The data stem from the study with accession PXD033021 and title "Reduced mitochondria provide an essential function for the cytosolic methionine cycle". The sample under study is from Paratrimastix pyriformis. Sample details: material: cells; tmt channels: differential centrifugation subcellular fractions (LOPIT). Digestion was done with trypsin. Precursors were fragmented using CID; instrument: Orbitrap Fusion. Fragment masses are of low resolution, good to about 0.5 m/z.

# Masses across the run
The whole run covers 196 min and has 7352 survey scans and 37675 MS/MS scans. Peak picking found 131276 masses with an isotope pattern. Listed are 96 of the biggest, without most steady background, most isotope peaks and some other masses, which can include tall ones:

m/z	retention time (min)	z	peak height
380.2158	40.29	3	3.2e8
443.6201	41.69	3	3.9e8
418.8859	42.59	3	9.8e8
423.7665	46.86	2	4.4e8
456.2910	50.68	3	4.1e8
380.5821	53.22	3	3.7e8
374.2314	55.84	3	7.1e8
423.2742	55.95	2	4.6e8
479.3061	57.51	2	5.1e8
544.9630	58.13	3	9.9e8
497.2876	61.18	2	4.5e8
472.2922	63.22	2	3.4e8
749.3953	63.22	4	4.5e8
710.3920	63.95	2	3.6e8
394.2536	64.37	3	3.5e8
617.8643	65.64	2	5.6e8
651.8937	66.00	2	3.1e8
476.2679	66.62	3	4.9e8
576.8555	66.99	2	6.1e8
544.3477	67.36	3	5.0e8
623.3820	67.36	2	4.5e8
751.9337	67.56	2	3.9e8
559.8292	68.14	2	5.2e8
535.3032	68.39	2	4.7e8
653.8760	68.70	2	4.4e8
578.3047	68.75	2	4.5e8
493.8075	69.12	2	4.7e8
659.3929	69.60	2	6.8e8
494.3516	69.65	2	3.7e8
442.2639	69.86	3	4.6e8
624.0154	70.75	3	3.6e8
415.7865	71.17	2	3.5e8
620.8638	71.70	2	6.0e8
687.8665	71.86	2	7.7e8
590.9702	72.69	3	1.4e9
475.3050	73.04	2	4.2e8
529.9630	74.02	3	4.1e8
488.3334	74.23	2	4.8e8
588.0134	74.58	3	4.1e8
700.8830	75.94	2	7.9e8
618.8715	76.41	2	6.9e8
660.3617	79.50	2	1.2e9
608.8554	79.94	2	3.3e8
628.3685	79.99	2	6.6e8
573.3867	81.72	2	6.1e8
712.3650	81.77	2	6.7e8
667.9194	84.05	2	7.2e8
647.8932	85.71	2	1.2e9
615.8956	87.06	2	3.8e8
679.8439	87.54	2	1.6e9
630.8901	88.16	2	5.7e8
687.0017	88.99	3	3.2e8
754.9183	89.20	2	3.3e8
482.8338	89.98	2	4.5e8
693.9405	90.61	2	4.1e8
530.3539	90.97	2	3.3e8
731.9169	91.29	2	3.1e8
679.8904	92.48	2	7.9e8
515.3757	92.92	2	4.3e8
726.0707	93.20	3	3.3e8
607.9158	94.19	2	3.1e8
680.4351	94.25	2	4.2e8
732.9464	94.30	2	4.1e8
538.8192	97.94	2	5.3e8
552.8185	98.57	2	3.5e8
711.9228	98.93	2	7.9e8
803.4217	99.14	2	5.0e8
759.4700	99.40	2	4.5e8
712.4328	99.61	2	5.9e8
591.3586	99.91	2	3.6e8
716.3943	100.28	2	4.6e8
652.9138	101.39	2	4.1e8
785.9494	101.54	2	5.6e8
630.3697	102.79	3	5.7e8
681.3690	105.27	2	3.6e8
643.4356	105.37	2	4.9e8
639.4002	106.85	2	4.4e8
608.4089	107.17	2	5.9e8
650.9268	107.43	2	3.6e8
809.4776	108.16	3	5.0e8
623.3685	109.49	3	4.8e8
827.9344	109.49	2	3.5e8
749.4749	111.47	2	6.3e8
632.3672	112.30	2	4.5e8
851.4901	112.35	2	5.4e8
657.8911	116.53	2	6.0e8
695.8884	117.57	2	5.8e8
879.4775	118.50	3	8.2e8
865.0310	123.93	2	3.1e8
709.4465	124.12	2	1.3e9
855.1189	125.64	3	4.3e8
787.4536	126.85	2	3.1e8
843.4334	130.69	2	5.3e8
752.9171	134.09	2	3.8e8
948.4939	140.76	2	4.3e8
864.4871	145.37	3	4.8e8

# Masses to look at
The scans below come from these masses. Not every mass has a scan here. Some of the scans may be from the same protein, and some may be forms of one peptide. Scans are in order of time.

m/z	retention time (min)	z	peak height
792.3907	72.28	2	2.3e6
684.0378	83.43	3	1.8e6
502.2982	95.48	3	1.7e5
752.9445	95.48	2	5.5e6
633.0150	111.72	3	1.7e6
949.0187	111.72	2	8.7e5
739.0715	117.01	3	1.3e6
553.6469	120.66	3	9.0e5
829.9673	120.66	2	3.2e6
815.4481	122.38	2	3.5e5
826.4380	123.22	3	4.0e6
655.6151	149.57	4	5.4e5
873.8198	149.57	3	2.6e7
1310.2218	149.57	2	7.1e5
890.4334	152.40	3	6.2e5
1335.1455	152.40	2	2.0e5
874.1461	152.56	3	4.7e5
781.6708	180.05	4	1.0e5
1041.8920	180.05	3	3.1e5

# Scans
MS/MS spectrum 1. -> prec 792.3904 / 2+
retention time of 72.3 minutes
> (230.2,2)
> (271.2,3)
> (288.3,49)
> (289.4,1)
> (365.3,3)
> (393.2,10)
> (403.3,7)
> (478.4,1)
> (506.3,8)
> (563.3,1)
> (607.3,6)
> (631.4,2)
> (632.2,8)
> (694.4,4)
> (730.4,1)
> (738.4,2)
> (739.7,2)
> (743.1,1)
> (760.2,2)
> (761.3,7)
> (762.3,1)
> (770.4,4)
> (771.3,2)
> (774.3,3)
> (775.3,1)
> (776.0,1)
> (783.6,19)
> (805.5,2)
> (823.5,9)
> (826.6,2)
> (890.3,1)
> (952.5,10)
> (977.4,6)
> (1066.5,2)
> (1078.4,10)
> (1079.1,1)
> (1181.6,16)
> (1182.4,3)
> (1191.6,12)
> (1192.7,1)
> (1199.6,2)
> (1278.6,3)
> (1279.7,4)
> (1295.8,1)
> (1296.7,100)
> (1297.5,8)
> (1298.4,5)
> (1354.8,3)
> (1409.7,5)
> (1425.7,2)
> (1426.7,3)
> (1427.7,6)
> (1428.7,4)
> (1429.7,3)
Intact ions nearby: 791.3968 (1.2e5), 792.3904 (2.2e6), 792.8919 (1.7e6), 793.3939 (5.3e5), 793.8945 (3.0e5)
Top hit: (tmt)-YLTSEENDDIR
Match confidence: 99%
Alternatives: none found
From: F-box domain-containing protein (PAPYR_3582, A0ABQ8UN21)
Annotated peaks: 271.2 -> y2-17 | 288.3 -> y2 | 365.3 -> a1 | 393.2 -> b1 | 403.3 -> y3 | 506.3 -> b2 | 607.3 -> b3 | 632.2 -> y5 | 694.4 -> b4 | 761.3 -> y6 | 762.3 -> y6 iso1 | 783.6 -> parent-18(2+) | 823.5 -> b5 | 952.5 -> b6 | 977.4 -> y8 | 1066.5 -> b7 | 1078.4 -> y9 | 1181.6 -> b8 | 1182.4 -> b8 iso1 | 1191.6 -> y10 | 1192.7 -> y10 iso1 | 1278.6 -> b9-18 | 1279.7 -> b9-17 | 1296.7 -> b9 | 1409.7 -> b10

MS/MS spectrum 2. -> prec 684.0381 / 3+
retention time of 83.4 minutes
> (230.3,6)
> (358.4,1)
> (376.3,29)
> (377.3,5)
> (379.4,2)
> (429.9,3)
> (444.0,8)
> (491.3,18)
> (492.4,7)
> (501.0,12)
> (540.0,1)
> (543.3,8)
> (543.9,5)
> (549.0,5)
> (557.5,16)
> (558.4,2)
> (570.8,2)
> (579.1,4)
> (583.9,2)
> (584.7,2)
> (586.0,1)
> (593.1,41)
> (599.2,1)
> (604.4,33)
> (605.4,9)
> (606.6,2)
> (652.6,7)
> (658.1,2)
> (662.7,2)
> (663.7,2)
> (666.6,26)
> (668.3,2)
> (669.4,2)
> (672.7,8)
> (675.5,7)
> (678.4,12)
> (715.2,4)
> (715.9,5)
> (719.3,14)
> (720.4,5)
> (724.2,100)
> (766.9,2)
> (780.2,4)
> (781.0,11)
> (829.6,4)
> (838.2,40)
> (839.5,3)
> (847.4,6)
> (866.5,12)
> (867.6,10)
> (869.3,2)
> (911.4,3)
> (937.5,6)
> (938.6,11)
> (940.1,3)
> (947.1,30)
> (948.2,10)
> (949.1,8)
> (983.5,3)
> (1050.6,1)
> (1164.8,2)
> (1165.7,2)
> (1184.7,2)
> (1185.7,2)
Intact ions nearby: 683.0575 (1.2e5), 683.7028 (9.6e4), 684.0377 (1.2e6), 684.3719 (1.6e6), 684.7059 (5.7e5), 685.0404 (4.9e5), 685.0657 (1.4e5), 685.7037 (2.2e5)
Top hit: (tmt)-QNREENLAFDIDK(tmt)
Match confidence: 99%
Alternatives: none found
From: Cell division cycle protein 123 (PAPYR_4889, A0ABQ8UIP7)
Annotated peaks: 376.3 -> y1 | 377.3 -> y1 iso1 | 444.0 -> b5(2+) | 491.3 -> y2 | 492.4 -> y2 iso1 | 501.0 -> b6(2+) | 557.5 -> b7(2+) | 593.1 -> b8(2+) | 604.4 -> y3 | 605.4 -> y3 iso1 | 666.6 -> b9(2+) | 678.4 -> parent-18(3+) | 719.3 -> y4 | 720.4 -> y4 iso1 | 724.2 -> b10(2+) | 838.2 -> b12(2+) | 847.4 -> y12(2+) | 866.5 -> y5 | 937.5 -> y6 | 983.5 -> b6-17 | 1050.6 -> y7 | 1184.7 -> b8 | 1185.7 -> b8 iso1

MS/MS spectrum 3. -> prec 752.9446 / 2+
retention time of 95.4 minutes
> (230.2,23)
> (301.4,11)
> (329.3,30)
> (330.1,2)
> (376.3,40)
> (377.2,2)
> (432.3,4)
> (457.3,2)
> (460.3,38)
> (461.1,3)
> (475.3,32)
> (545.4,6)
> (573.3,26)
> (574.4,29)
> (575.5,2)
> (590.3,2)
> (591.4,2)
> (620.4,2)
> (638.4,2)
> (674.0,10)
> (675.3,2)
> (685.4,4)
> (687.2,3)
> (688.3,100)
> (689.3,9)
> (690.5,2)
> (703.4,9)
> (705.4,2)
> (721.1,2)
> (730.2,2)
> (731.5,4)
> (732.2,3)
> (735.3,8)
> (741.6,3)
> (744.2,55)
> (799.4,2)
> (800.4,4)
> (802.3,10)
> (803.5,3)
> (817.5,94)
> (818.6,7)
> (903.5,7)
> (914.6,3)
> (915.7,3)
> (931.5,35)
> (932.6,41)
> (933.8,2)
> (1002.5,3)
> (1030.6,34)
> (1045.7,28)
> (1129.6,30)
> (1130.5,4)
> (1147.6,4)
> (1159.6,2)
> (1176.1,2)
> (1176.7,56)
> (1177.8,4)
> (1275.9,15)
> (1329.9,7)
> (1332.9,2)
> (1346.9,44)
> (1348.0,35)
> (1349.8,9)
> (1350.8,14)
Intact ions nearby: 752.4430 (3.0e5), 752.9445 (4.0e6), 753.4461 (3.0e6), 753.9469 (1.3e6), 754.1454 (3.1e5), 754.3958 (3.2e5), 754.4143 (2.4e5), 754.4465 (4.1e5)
Top hit: (tmt)-VMIDNEVVK(tmt)
Match confidence: 99%
Alternatives: none found
From: Calnexin (PAPYR_413, A0ABQ8UVM9)
Annotated peaks: 301.4 -> a1 | 329.3 -> b1 | 376.3 -> y1 | 377.2 -> y1 iso1 | 432.3 -> a2 | 457.3 -> y2-18 | 460.3 -> b2 | 461.1 -> b2 iso1 | 475.3 -> y2 | 545.4 -> a3 | 573.3 -> b3 | 574.4 -> y3 | 575.5 -> y3 iso1 | 685.4 -> y4-18 | 688.3 -> b4 | 689.3 -> b4 iso1 | 703.4 -> y4 | 744.2 -> parent-18(2+) | 799.4 -> y5-18 | 800.4 -> y5-17 | 802.3 -> b5 | 803.5 -> b5 iso1 | 817.5 -> y5 | 818.6 -> y5 iso1 | 903.5 -> a6 | 931.5 -> b6 | 932.6 -> y6 | 1002.5 -> a7 | 1030.6 -> b7 | 1045.7 -> y7 | 1129.6 -> b8 | 1130.5 -> b8 iso1 | 1159.6 -> y8-17 | 1176.7 -> y8 | 1177.8 -> y8 iso1

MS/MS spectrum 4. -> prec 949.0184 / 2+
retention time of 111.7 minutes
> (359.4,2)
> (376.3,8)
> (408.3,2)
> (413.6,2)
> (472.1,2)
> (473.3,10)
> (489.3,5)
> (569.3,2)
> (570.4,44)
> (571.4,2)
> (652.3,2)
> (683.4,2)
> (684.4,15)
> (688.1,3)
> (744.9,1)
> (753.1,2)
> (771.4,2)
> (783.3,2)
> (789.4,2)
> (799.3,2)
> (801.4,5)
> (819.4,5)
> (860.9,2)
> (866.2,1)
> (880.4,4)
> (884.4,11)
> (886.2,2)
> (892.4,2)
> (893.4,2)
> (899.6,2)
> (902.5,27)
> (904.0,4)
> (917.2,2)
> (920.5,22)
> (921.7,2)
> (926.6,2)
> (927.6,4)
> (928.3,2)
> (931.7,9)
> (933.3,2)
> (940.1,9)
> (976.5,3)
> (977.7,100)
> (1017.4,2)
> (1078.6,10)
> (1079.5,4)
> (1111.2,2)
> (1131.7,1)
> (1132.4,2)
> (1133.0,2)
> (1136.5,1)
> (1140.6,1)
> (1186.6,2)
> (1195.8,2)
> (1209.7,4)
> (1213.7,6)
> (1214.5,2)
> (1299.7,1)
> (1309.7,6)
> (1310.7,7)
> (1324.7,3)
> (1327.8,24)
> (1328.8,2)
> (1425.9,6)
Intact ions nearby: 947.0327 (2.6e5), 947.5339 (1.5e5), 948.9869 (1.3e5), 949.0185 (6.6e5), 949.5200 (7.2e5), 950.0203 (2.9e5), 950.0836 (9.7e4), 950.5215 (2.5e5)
Top hit: TGSLLTDMTPPVNPPK(tmt)
Match confidence: 99%
Alternatives: none found
From: Calnexin (PAPYR_413, A0ABQ8UVM9)
Annotated peaks: 376.3 -> y1 | 472.1 -> b5 | 473.3 -> y2 | 570.4 -> y3 | 571.4 -> y3 iso1 | 684.4 -> y4 | 801.4 -> b8-18 | 819.4 -> b8 | 880.4 -> y6 | 892.4 -> a9 | 902.5 -> b9-18 | 920.5 -> b9 | 940.1 -> parent-18(2+) | 977.7 -> y7 | 1078.6 -> y8 | 1079.5 -> y8 iso1 | 1209.7 -> y9 | 1213.7 -> b12 | 1214.5 -> b12 iso1 | 1309.7 -> b13-18 | 1310.7 -> b13-17 | 1324.7 -> y10 | 1327.8 -> b13 | 1328.8 -> b13 iso1 | 1425.9 -> y11

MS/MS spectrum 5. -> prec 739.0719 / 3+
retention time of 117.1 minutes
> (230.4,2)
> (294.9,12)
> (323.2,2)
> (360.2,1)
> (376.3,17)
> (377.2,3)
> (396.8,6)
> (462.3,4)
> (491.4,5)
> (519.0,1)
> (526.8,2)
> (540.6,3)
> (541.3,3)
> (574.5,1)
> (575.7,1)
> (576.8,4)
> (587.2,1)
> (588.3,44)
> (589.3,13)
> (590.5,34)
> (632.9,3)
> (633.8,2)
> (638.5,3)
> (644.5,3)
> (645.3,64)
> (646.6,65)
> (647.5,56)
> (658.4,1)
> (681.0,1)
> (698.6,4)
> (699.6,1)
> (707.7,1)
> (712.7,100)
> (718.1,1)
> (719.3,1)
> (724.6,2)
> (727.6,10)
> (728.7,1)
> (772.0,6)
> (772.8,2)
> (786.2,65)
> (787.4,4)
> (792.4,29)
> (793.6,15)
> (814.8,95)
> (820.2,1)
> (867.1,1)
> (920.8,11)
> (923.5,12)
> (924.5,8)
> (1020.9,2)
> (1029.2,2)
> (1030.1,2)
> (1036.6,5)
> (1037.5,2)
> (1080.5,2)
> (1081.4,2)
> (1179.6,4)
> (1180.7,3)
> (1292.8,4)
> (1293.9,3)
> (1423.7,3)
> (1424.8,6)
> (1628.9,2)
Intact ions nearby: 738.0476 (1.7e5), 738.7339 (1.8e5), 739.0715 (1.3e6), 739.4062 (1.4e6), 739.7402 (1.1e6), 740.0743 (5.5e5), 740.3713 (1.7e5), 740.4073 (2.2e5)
Top hit: (tmt)-FRGETPYVIMFGPDK(tmt)
Match confidence: 99%
Alternatives: none found
From: Calnexin (PAPYR_413, A0ABQ8UVM9)
Annotated peaks: 294.9 -> y3(2+) | 376.3 -> y1 | 396.8 -> y5(2+) | 462.3 -> y6(2+) | 491.4 -> y2 | 540.6 -> b7(2+) | 588.3 -> y3 | 589.3 -> y3 iso1 | 590.5 -> b8(2+) | 645.3 -> y4 | 646.6 -> b9(2+) | 698.6 -> y10(2+) | 712.7 -> b10(2+) | 786.2 -> b11(2+) | 792.4 -> y5 | 793.6 -> y5 iso1 | 814.8 -> b12(2+) | 920.8 -> b14(2+) | 923.5 -> y6 | 924.5 -> y6 iso1 | 1036.6 -> y7 | 1037.5 -> y7 iso1 | 1080.5 -> b7 | 1179.6 -> b8 | 1180.7 -> b8 iso1 | 1292.8 -> b9 | 1293.9 -> b9 iso1 | 1423.7 -> b10

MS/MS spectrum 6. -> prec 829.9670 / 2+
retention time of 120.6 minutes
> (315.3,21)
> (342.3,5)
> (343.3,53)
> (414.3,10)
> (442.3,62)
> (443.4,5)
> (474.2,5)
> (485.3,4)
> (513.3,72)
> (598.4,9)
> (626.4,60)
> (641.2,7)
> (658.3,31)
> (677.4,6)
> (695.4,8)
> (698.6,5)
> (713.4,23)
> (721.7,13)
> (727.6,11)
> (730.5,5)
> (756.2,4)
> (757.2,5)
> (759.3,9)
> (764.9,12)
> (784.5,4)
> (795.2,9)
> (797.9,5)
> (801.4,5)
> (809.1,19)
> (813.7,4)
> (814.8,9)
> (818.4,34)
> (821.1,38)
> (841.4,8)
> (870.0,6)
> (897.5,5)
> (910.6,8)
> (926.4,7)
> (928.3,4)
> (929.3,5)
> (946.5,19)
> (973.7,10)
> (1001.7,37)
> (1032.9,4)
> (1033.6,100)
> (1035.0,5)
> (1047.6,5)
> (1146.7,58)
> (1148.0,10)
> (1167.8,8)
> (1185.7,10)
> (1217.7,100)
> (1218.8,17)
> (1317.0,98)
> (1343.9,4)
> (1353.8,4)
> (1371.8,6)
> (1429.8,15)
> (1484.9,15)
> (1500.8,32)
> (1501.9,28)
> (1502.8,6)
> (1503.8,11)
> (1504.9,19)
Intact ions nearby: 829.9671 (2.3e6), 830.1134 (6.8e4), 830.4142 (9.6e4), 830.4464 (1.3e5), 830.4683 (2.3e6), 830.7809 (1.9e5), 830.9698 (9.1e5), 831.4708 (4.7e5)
Top hit: (tmt)-LVAISQC(cam)PSWLR
Match confidence: 99%
Alternatives: none found
From: Cell division cycle protein 123 (PAPYR_4889, A0ABQ8UIP7)
Annotated peaks: 315.3 -> a1 | 343.3 -> b1 | 414.3 -> a2 | 442.3 -> b2 | 443.4 -> b2 iso1 | 474.2 -> y3 | 485.3 -> a3 | 513.3 -> b3 | 598.4 -> a4 | 626.4 -> b4 | 641.2 -> y5-17 | 658.3 -> y5 | 695.4 -> b5-18 | 713.4 -> b5 | 801.4 -> y6-17 | 818.4 -> y6 | 821.1 -> parent-18(2+) | 841.4 -> b6 | 929.3 -> y7-17 | 946.5 -> y7 | 973.7 -> a7 | 1001.7 -> b7 | 1033.6 -> y8 | 1146.7 -> y9 | 1167.8 -> b9-18 | 1185.7 -> b9 | 1217.7 -> y10 | 1218.8 -> y10 iso1 | 1317.0 -> y11 | 1343.9 -> a10 | 1353.8 -> b10-18 | 1371.8 -> b10 | 1484.9 -> b11

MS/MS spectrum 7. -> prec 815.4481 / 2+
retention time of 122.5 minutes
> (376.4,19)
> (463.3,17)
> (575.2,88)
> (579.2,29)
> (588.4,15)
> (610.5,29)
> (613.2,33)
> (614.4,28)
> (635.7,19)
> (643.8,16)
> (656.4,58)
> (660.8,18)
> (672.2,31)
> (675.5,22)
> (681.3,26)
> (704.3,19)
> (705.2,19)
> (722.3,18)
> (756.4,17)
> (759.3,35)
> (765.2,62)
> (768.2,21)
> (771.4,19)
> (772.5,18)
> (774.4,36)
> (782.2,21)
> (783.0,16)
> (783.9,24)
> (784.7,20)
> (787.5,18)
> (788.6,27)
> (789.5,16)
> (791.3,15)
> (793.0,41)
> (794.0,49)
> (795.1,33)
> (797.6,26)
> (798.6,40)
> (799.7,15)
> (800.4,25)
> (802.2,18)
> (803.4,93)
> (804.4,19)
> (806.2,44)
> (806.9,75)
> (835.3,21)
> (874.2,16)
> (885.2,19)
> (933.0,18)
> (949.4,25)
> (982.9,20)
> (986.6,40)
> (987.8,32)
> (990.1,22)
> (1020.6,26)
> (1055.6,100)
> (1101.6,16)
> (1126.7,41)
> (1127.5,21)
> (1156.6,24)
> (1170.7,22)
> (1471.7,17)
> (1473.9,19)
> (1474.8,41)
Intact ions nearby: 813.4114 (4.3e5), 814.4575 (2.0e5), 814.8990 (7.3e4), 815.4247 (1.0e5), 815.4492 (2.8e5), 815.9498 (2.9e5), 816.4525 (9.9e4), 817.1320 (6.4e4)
Top hit: (tmt)-TEDFLNAFSK(tmt)
Match confidence: 99%
Alternatives: none found
From: Cyclin-dependent kinase inhibitor 2B-related protein (PAPYR_5664, A0ABQ8UI50)
Annotated peaks: 376.4 -> y1 | 463.3 -> y2 | 575.2 -> b3 | 610.5 -> y3 | 681.3 -> y4 | 704.3 -> b4-18 | 722.3 -> b4 | 806.2 -> parent-18(2+) | 835.3 -> b5 | 949.4 -> b6 | 1020.6 -> b7 | 1055.6 -> y7 | 1170.7 -> y8

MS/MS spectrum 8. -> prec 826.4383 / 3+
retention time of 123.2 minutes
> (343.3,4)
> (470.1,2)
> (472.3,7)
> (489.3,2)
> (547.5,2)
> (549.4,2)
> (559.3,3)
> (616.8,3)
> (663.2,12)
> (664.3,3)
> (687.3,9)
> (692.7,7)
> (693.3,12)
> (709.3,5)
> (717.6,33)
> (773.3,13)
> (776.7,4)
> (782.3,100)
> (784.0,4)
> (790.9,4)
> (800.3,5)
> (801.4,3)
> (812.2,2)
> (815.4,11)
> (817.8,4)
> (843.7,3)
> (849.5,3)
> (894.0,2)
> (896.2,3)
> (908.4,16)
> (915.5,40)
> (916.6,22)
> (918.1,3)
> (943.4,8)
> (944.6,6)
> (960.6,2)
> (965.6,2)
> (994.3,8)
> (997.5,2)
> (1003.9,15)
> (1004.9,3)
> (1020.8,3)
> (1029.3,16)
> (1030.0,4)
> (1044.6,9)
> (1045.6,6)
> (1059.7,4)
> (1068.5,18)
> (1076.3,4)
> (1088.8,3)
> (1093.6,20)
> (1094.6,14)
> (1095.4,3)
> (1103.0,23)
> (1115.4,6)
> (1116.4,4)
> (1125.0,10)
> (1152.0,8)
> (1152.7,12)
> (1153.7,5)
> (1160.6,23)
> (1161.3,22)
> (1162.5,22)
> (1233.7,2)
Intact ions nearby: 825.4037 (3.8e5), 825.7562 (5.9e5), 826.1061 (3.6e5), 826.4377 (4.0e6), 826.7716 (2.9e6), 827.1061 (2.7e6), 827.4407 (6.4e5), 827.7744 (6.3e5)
Top hit: (tmt)-LESQLDEAIRPFGENGAFVR
Match confidence: 99%
Alternatives: none found
From: Cell division cycle protein 123 (PAPYR_4889, A0ABQ8UIP7)
Annotated peaks: 343.3 -> b1 | 472.3 -> b2 | 547.5 -> y10(2+) | 549.4 -> y5 | 559.3 -> b3 | 663.2 -> y6 | 664.3 -> y6 iso1 | 687.3 -> b4 | 693.3 -> b10(2+) | 717.6 -> y13(2+) | 773.3 -> y14-17(2+) or y14-18(2+) | 782.3 -> y14(2+) | 815.4 -> b12(2+) | 843.7 -> b13(2+) | 849.5 -> y8 | 896.2 -> y16(2+) | 908.4 -> b14(2+) | 915.5 -> b6 | 916.6 -> b6 iso1 | 1003.9 -> y18(2+) | 1029.3 -> b17(2+) | 1044.6 -> b7 | 1045.6 -> b7 iso1 | 1068.5 -> y19(2+) | 1093.6 -> y10 | 1094.6 -> y10 iso1 | 1103.0 -> b18(2+)

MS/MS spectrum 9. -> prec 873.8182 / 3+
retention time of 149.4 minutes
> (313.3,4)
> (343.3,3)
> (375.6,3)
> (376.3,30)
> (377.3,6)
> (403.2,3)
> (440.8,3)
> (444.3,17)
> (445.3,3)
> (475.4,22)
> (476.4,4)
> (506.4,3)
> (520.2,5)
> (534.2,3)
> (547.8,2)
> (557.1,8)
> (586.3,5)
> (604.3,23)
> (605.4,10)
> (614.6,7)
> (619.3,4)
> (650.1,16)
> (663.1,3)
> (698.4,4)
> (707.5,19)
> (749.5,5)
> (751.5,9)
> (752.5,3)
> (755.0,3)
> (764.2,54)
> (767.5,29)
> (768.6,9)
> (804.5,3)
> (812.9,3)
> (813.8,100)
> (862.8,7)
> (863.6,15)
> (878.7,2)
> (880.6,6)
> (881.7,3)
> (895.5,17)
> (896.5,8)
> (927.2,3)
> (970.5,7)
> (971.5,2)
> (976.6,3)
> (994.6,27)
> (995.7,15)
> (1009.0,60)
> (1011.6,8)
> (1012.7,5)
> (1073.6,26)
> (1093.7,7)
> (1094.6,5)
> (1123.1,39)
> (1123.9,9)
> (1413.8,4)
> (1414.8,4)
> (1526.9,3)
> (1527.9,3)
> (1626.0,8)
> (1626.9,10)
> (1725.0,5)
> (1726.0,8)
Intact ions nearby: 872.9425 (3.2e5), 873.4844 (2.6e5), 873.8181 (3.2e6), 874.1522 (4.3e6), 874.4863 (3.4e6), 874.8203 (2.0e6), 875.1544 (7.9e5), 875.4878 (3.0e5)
Top hit: (tmt)-ITPPIEMTDADLVVQYEVK(tmt)
Match confidence: 99%
Alternatives: none found
From: Calnexin (PAPYR_413, A0ABQ8UVM9)
Annotated peaks: 343.3 -> b1 | 376.3 -> y1 | 377.3 -> y1 iso1 | 444.3 -> b2 | 445.3 -> b2 iso1 | 475.4 -> y2 | 476.4 -> y2 iso1 | 586.3 -> y3-18 | 604.3 -> y3 | 605.4 -> y3 iso1 | 650.1 -> b10(2+) | 698.4 -> b11-18(2+) | 707.5 -> b11(2+) | 749.5 -> y4-18 | 751.5 -> b5 | 752.5 -> b5 iso1 | 764.2 -> b12(2+) | 767.5 -> y4 | 768.6 -> y4 iso1 | 804.5 -> b13-18(2+) | 813.8 -> b13(2+) | 880.6 -> b6 | 881.7 -> b6 iso1 | 895.5 -> y5 | 896.5 -> y5 iso1 | 927.2 -> b15(2+) | 976.6 -> y6-18 | 994.6 -> y6 | 995.7 -> y6 iso1 | 1009.0 -> b16(2+) | 1011.6 -> b7 | 1012.7 -> b7 iso1 | 1093.7 -> y7 | 1123.1 -> b18(2+) | 1413.8 -> b11 | 1414.8 -> b11 iso1 | 1526.9 -> b12 | 1626.0 -> b13 | 1725.0 -> b14

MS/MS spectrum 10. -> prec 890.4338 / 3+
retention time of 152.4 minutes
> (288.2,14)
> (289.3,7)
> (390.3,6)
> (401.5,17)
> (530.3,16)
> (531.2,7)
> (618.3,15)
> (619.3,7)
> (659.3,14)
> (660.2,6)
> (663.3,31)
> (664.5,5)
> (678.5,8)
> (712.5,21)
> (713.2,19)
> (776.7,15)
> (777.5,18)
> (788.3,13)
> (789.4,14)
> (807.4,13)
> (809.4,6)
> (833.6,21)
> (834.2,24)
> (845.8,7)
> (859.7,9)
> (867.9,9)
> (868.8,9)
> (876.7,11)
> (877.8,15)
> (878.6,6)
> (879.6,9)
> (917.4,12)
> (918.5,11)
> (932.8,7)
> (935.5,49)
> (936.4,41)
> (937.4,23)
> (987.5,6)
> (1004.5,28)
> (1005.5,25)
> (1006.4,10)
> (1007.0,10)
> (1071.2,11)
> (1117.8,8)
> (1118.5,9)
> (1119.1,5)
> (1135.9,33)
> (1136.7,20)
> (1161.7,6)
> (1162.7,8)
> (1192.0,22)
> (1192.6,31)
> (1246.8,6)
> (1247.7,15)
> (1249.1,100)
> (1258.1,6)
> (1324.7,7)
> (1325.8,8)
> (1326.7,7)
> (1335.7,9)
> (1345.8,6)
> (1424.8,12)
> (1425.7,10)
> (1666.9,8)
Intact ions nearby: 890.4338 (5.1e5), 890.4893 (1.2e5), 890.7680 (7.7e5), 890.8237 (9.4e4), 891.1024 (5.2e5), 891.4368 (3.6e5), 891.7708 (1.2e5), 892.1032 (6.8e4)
Top hit: (tmt)-DFWEQPEYVELSEEEELLR
Match confidence: 99%
Alternatives: none found
From: F-box domain-containing protein (PAPYR_3582, A0ABQ8UN21)
Annotated peaks: 288.2 -> y2 | 530.3 -> y4 | 531.2 -> y4 iso1 | 659.3 -> y5 | 678.5 -> b3 | 712.5 -> b9(2+) | 776.7 -> b10(2+) | 788.3 -> y6 | 789.4 -> b4-18 | 807.4 -> b4 | 833.6 -> b11(2+) | 867.9 -> y14(2+) or b12-18(2+) | 917.4 -> y7 or b5-18 | 935.5 -> b5 | 1004.5 -> y8 | 1161.7 -> b7 | 1192.0 -> b17(2+) | 1246.8 -> y10 | 1324.7 -> b8 | 1345.8 -> y11

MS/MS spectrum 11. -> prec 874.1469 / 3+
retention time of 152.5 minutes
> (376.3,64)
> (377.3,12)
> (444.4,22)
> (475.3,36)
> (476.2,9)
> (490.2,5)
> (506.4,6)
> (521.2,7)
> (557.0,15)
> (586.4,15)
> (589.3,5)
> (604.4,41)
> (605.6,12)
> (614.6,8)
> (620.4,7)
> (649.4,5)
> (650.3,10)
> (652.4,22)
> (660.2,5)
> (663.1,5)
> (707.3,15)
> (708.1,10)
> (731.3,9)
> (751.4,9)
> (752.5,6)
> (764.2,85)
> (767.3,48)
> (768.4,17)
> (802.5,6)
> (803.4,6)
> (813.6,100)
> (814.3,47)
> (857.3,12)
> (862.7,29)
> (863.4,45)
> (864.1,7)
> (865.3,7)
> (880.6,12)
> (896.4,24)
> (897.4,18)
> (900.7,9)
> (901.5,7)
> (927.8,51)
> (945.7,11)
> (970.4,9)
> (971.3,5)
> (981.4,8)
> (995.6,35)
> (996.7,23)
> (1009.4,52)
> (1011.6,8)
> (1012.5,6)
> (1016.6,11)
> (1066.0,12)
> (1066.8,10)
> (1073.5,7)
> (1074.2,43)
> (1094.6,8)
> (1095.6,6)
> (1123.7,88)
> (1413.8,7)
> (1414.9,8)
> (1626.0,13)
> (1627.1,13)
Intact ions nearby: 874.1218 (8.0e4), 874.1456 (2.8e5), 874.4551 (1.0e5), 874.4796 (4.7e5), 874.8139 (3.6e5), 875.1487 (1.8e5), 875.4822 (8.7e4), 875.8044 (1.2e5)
Relative to scan 9, the neutral mass is about 0.99 Da heavier. Recurring here: scan 9's b12(2+), b13, b13(2+), b16(2+), y1, y2, y3 and y4.
Top hit: (tmt)-ITPPIEMTDADLVVQ(deam)YEVK(tmt)
Match confidence: 98%
Alternatives: none found
From: Calnexin (PAPYR_413, A0ABQ8UVM9)
Annotated peaks: 376.3 -> y1 | 377.3 -> y1 iso1 | 444.4 -> b2 | 475.3 -> y2 | 476.2 -> y2 iso1 | 506.4 -> b7(2+) | 557.0 -> b8(2+) | 586.4 -> y3-18 | 604.4 -> y3 | 614.6 -> b9(2+) | 620.4 -> b4-18 | 650.3 -> b10(2+) | 707.3 -> b11(2+) | 751.4 -> b5 | 764.2 -> b12(2+) | 767.3 -> y4 | 768.4 -> y4 iso1 | 813.6 -> b13(2+) | 863.4 -> b14(2+) | 880.6 -> b6 | 896.4 -> y5 | 927.8 -> b15(2+) | 995.6 -> y6 | 996.7 -> y6 iso1 | 1009.4 -> b16(2+) | 1011.6 -> b7 | 1012.5 -> b7 iso1 | 1073.5 -> b17(2+) | 1094.6 -> y7 | 1095.6 -> y7 iso1 | 1413.8 -> b11 | 1626.0 -> b13 | 1627.1 -> b13 iso1

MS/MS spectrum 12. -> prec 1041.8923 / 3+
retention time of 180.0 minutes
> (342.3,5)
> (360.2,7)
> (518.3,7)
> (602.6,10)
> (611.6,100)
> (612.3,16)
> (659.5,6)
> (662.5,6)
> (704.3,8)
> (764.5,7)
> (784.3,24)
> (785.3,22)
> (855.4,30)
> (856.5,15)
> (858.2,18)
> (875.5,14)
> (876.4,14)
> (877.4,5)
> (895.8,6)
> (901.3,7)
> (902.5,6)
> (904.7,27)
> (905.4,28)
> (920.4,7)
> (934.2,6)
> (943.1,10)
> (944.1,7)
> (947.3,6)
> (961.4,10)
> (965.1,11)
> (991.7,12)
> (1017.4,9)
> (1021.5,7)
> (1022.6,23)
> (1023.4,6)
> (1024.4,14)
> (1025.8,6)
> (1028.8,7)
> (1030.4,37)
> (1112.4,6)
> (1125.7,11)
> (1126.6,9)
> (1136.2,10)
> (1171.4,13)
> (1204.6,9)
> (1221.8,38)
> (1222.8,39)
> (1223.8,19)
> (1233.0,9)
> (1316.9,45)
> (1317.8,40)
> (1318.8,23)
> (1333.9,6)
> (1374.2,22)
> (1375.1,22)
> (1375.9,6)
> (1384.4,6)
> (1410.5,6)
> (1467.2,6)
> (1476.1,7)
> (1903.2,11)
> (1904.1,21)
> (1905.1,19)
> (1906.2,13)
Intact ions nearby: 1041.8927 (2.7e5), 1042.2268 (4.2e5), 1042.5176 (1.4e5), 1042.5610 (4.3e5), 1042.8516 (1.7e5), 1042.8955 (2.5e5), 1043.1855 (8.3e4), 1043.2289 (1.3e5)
Top hit: (tmt)-VLVDVFDWLGPDESTPPTAAPTQVALR
Match confidence: 90%
Alternatives: none found
From: Cell division cycle protein 123 (PAPYR_4889, A0ABQ8UIP7)
Annotated peaks: 342.3 -> y3-17 | 602.6 -> b8(2+) or y12-18(2+) | 611.6 -> y12(2+) | 784.3 -> y7 | 855.4 -> y8 | 856.5 -> y8 iso1 | 858.2 -> b13(2+) | 876.4 -> y17(2+) | 895.8 -> y18-18(2+) | 904.7 -> y18(2+) | 943.1 -> b15-18(2+) | 961.4 -> y19(2+) | 991.7 -> b16-18(2+) | 1017.4 -> b7 | 1204.6 -> y12-17 | 1221.8 -> y12 | 1316.9 -> b9 | 1317.8 -> b9 iso1 | 1333.9 -> b23(2+) | 1374.2 -> b24-18(2+) or b10 | 1903.2 -> b15 | 1904.1 -> y19-17 | 1905.1 -> y19-17 iso1

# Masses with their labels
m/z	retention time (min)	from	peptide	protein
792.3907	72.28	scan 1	(tmt)-YLTSEENDDIR	F-box domain-containing protein (A0ABQ8UN21)
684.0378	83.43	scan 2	(tmt)-QNREENLAFDIDK(tmt)	Cell division cycle protein 123 (A0ABQ8UIP7)
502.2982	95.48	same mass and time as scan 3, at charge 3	(tmt)-VMIDNEVVK(tmt)	Calnexin (A0ABQ8UVM9)
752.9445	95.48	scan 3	(tmt)-VMIDNEVVK(tmt)	Calnexin (A0ABQ8UVM9)
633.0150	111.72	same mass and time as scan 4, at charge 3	TGSLLTDMTPPVNPPK(tmt)	Calnexin (A0ABQ8UVM9)
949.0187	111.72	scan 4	TGSLLTDMTPPVNPPK(tmt)	Calnexin (A0ABQ8UVM9)
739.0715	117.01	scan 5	(tmt)-FRGETPYVIMFGPDK(tmt)	Calnexin (A0ABQ8UVM9)
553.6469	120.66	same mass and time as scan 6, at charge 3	(tmt)-LVAISQC(cam)PSWLR	Cell division cycle protein 123 (A0ABQ8UIP7)
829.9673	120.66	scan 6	(tmt)-LVAISQC(cam)PSWLR	Cell division cycle protein 123 (A0ABQ8UIP7)
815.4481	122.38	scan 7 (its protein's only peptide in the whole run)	(tmt)-TEDFLNAFSK(tmt)	Cyclin-dependent kinase inhibitor 2B-related protein (A0ABQ8UI50) (rests on one peptide)
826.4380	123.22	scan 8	(tmt)-LESQLDEAIRPFGENGAFVR	Cell division cycle protein 123 (A0ABQ8UIP7)
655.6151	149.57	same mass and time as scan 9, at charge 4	(tmt)-ITPPIEMTDADLVVQYEVK(tmt)	Calnexin (A0ABQ8UVM9)
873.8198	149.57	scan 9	(tmt)-ITPPIEMTDADLVVQYEVK(tmt)	Calnexin (A0ABQ8UVM9)
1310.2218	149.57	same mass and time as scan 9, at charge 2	(tmt)-ITPPIEMTDADLVVQYEVK(tmt)	Calnexin (A0ABQ8UVM9)
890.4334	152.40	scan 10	(tmt)-DFWEQPEYVELSEEEELLR	F-box domain-containing protein (A0ABQ8UN21)
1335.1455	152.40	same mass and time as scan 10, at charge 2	(tmt)-DFWEQPEYVELSEEEELLR	F-box domain-containing protein (A0ABQ8UN21)
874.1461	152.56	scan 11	(tmt)-ITPPIEMTDADLVVQ(deam)YEVK(tmt)	Calnexin (A0ABQ8UVM9)
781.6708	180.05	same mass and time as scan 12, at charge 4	(tmt)-VLVDVFDWLGPDESTPPTAAPTQVALR	Cell division cycle protein 123 (A0ABQ8UIP7)
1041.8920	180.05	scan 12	(tmt)-VLVDVFDWLGPDESTPPTAAPTQVALR	Cell division cycle protein 123 (A0ABQ8UIP7)

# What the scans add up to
- Scans 1 and 10: 2 peptides of F-box domain-containing protein (PAPYR_3582, A0ABQ8UN21). These scans cover residues 63-81 and 176-186 of its 256 residues.
- Scans 2, 6, 8 and 12: 4 peptides of Cell division cycle protein 123 (PAPYR_4889, A0ABQ8UIP7). These scans cover residues 4-16, 66-85, 128-139 and 156-182 of its 401 residues.
- Scans 3, 4, 5, 9 and 11: 4 peptides of Calnexin (PAPYR_413, A0ABQ8UVM9). These scans cover residues 524-542, 568-582 and 636-660 of its 1013 residues.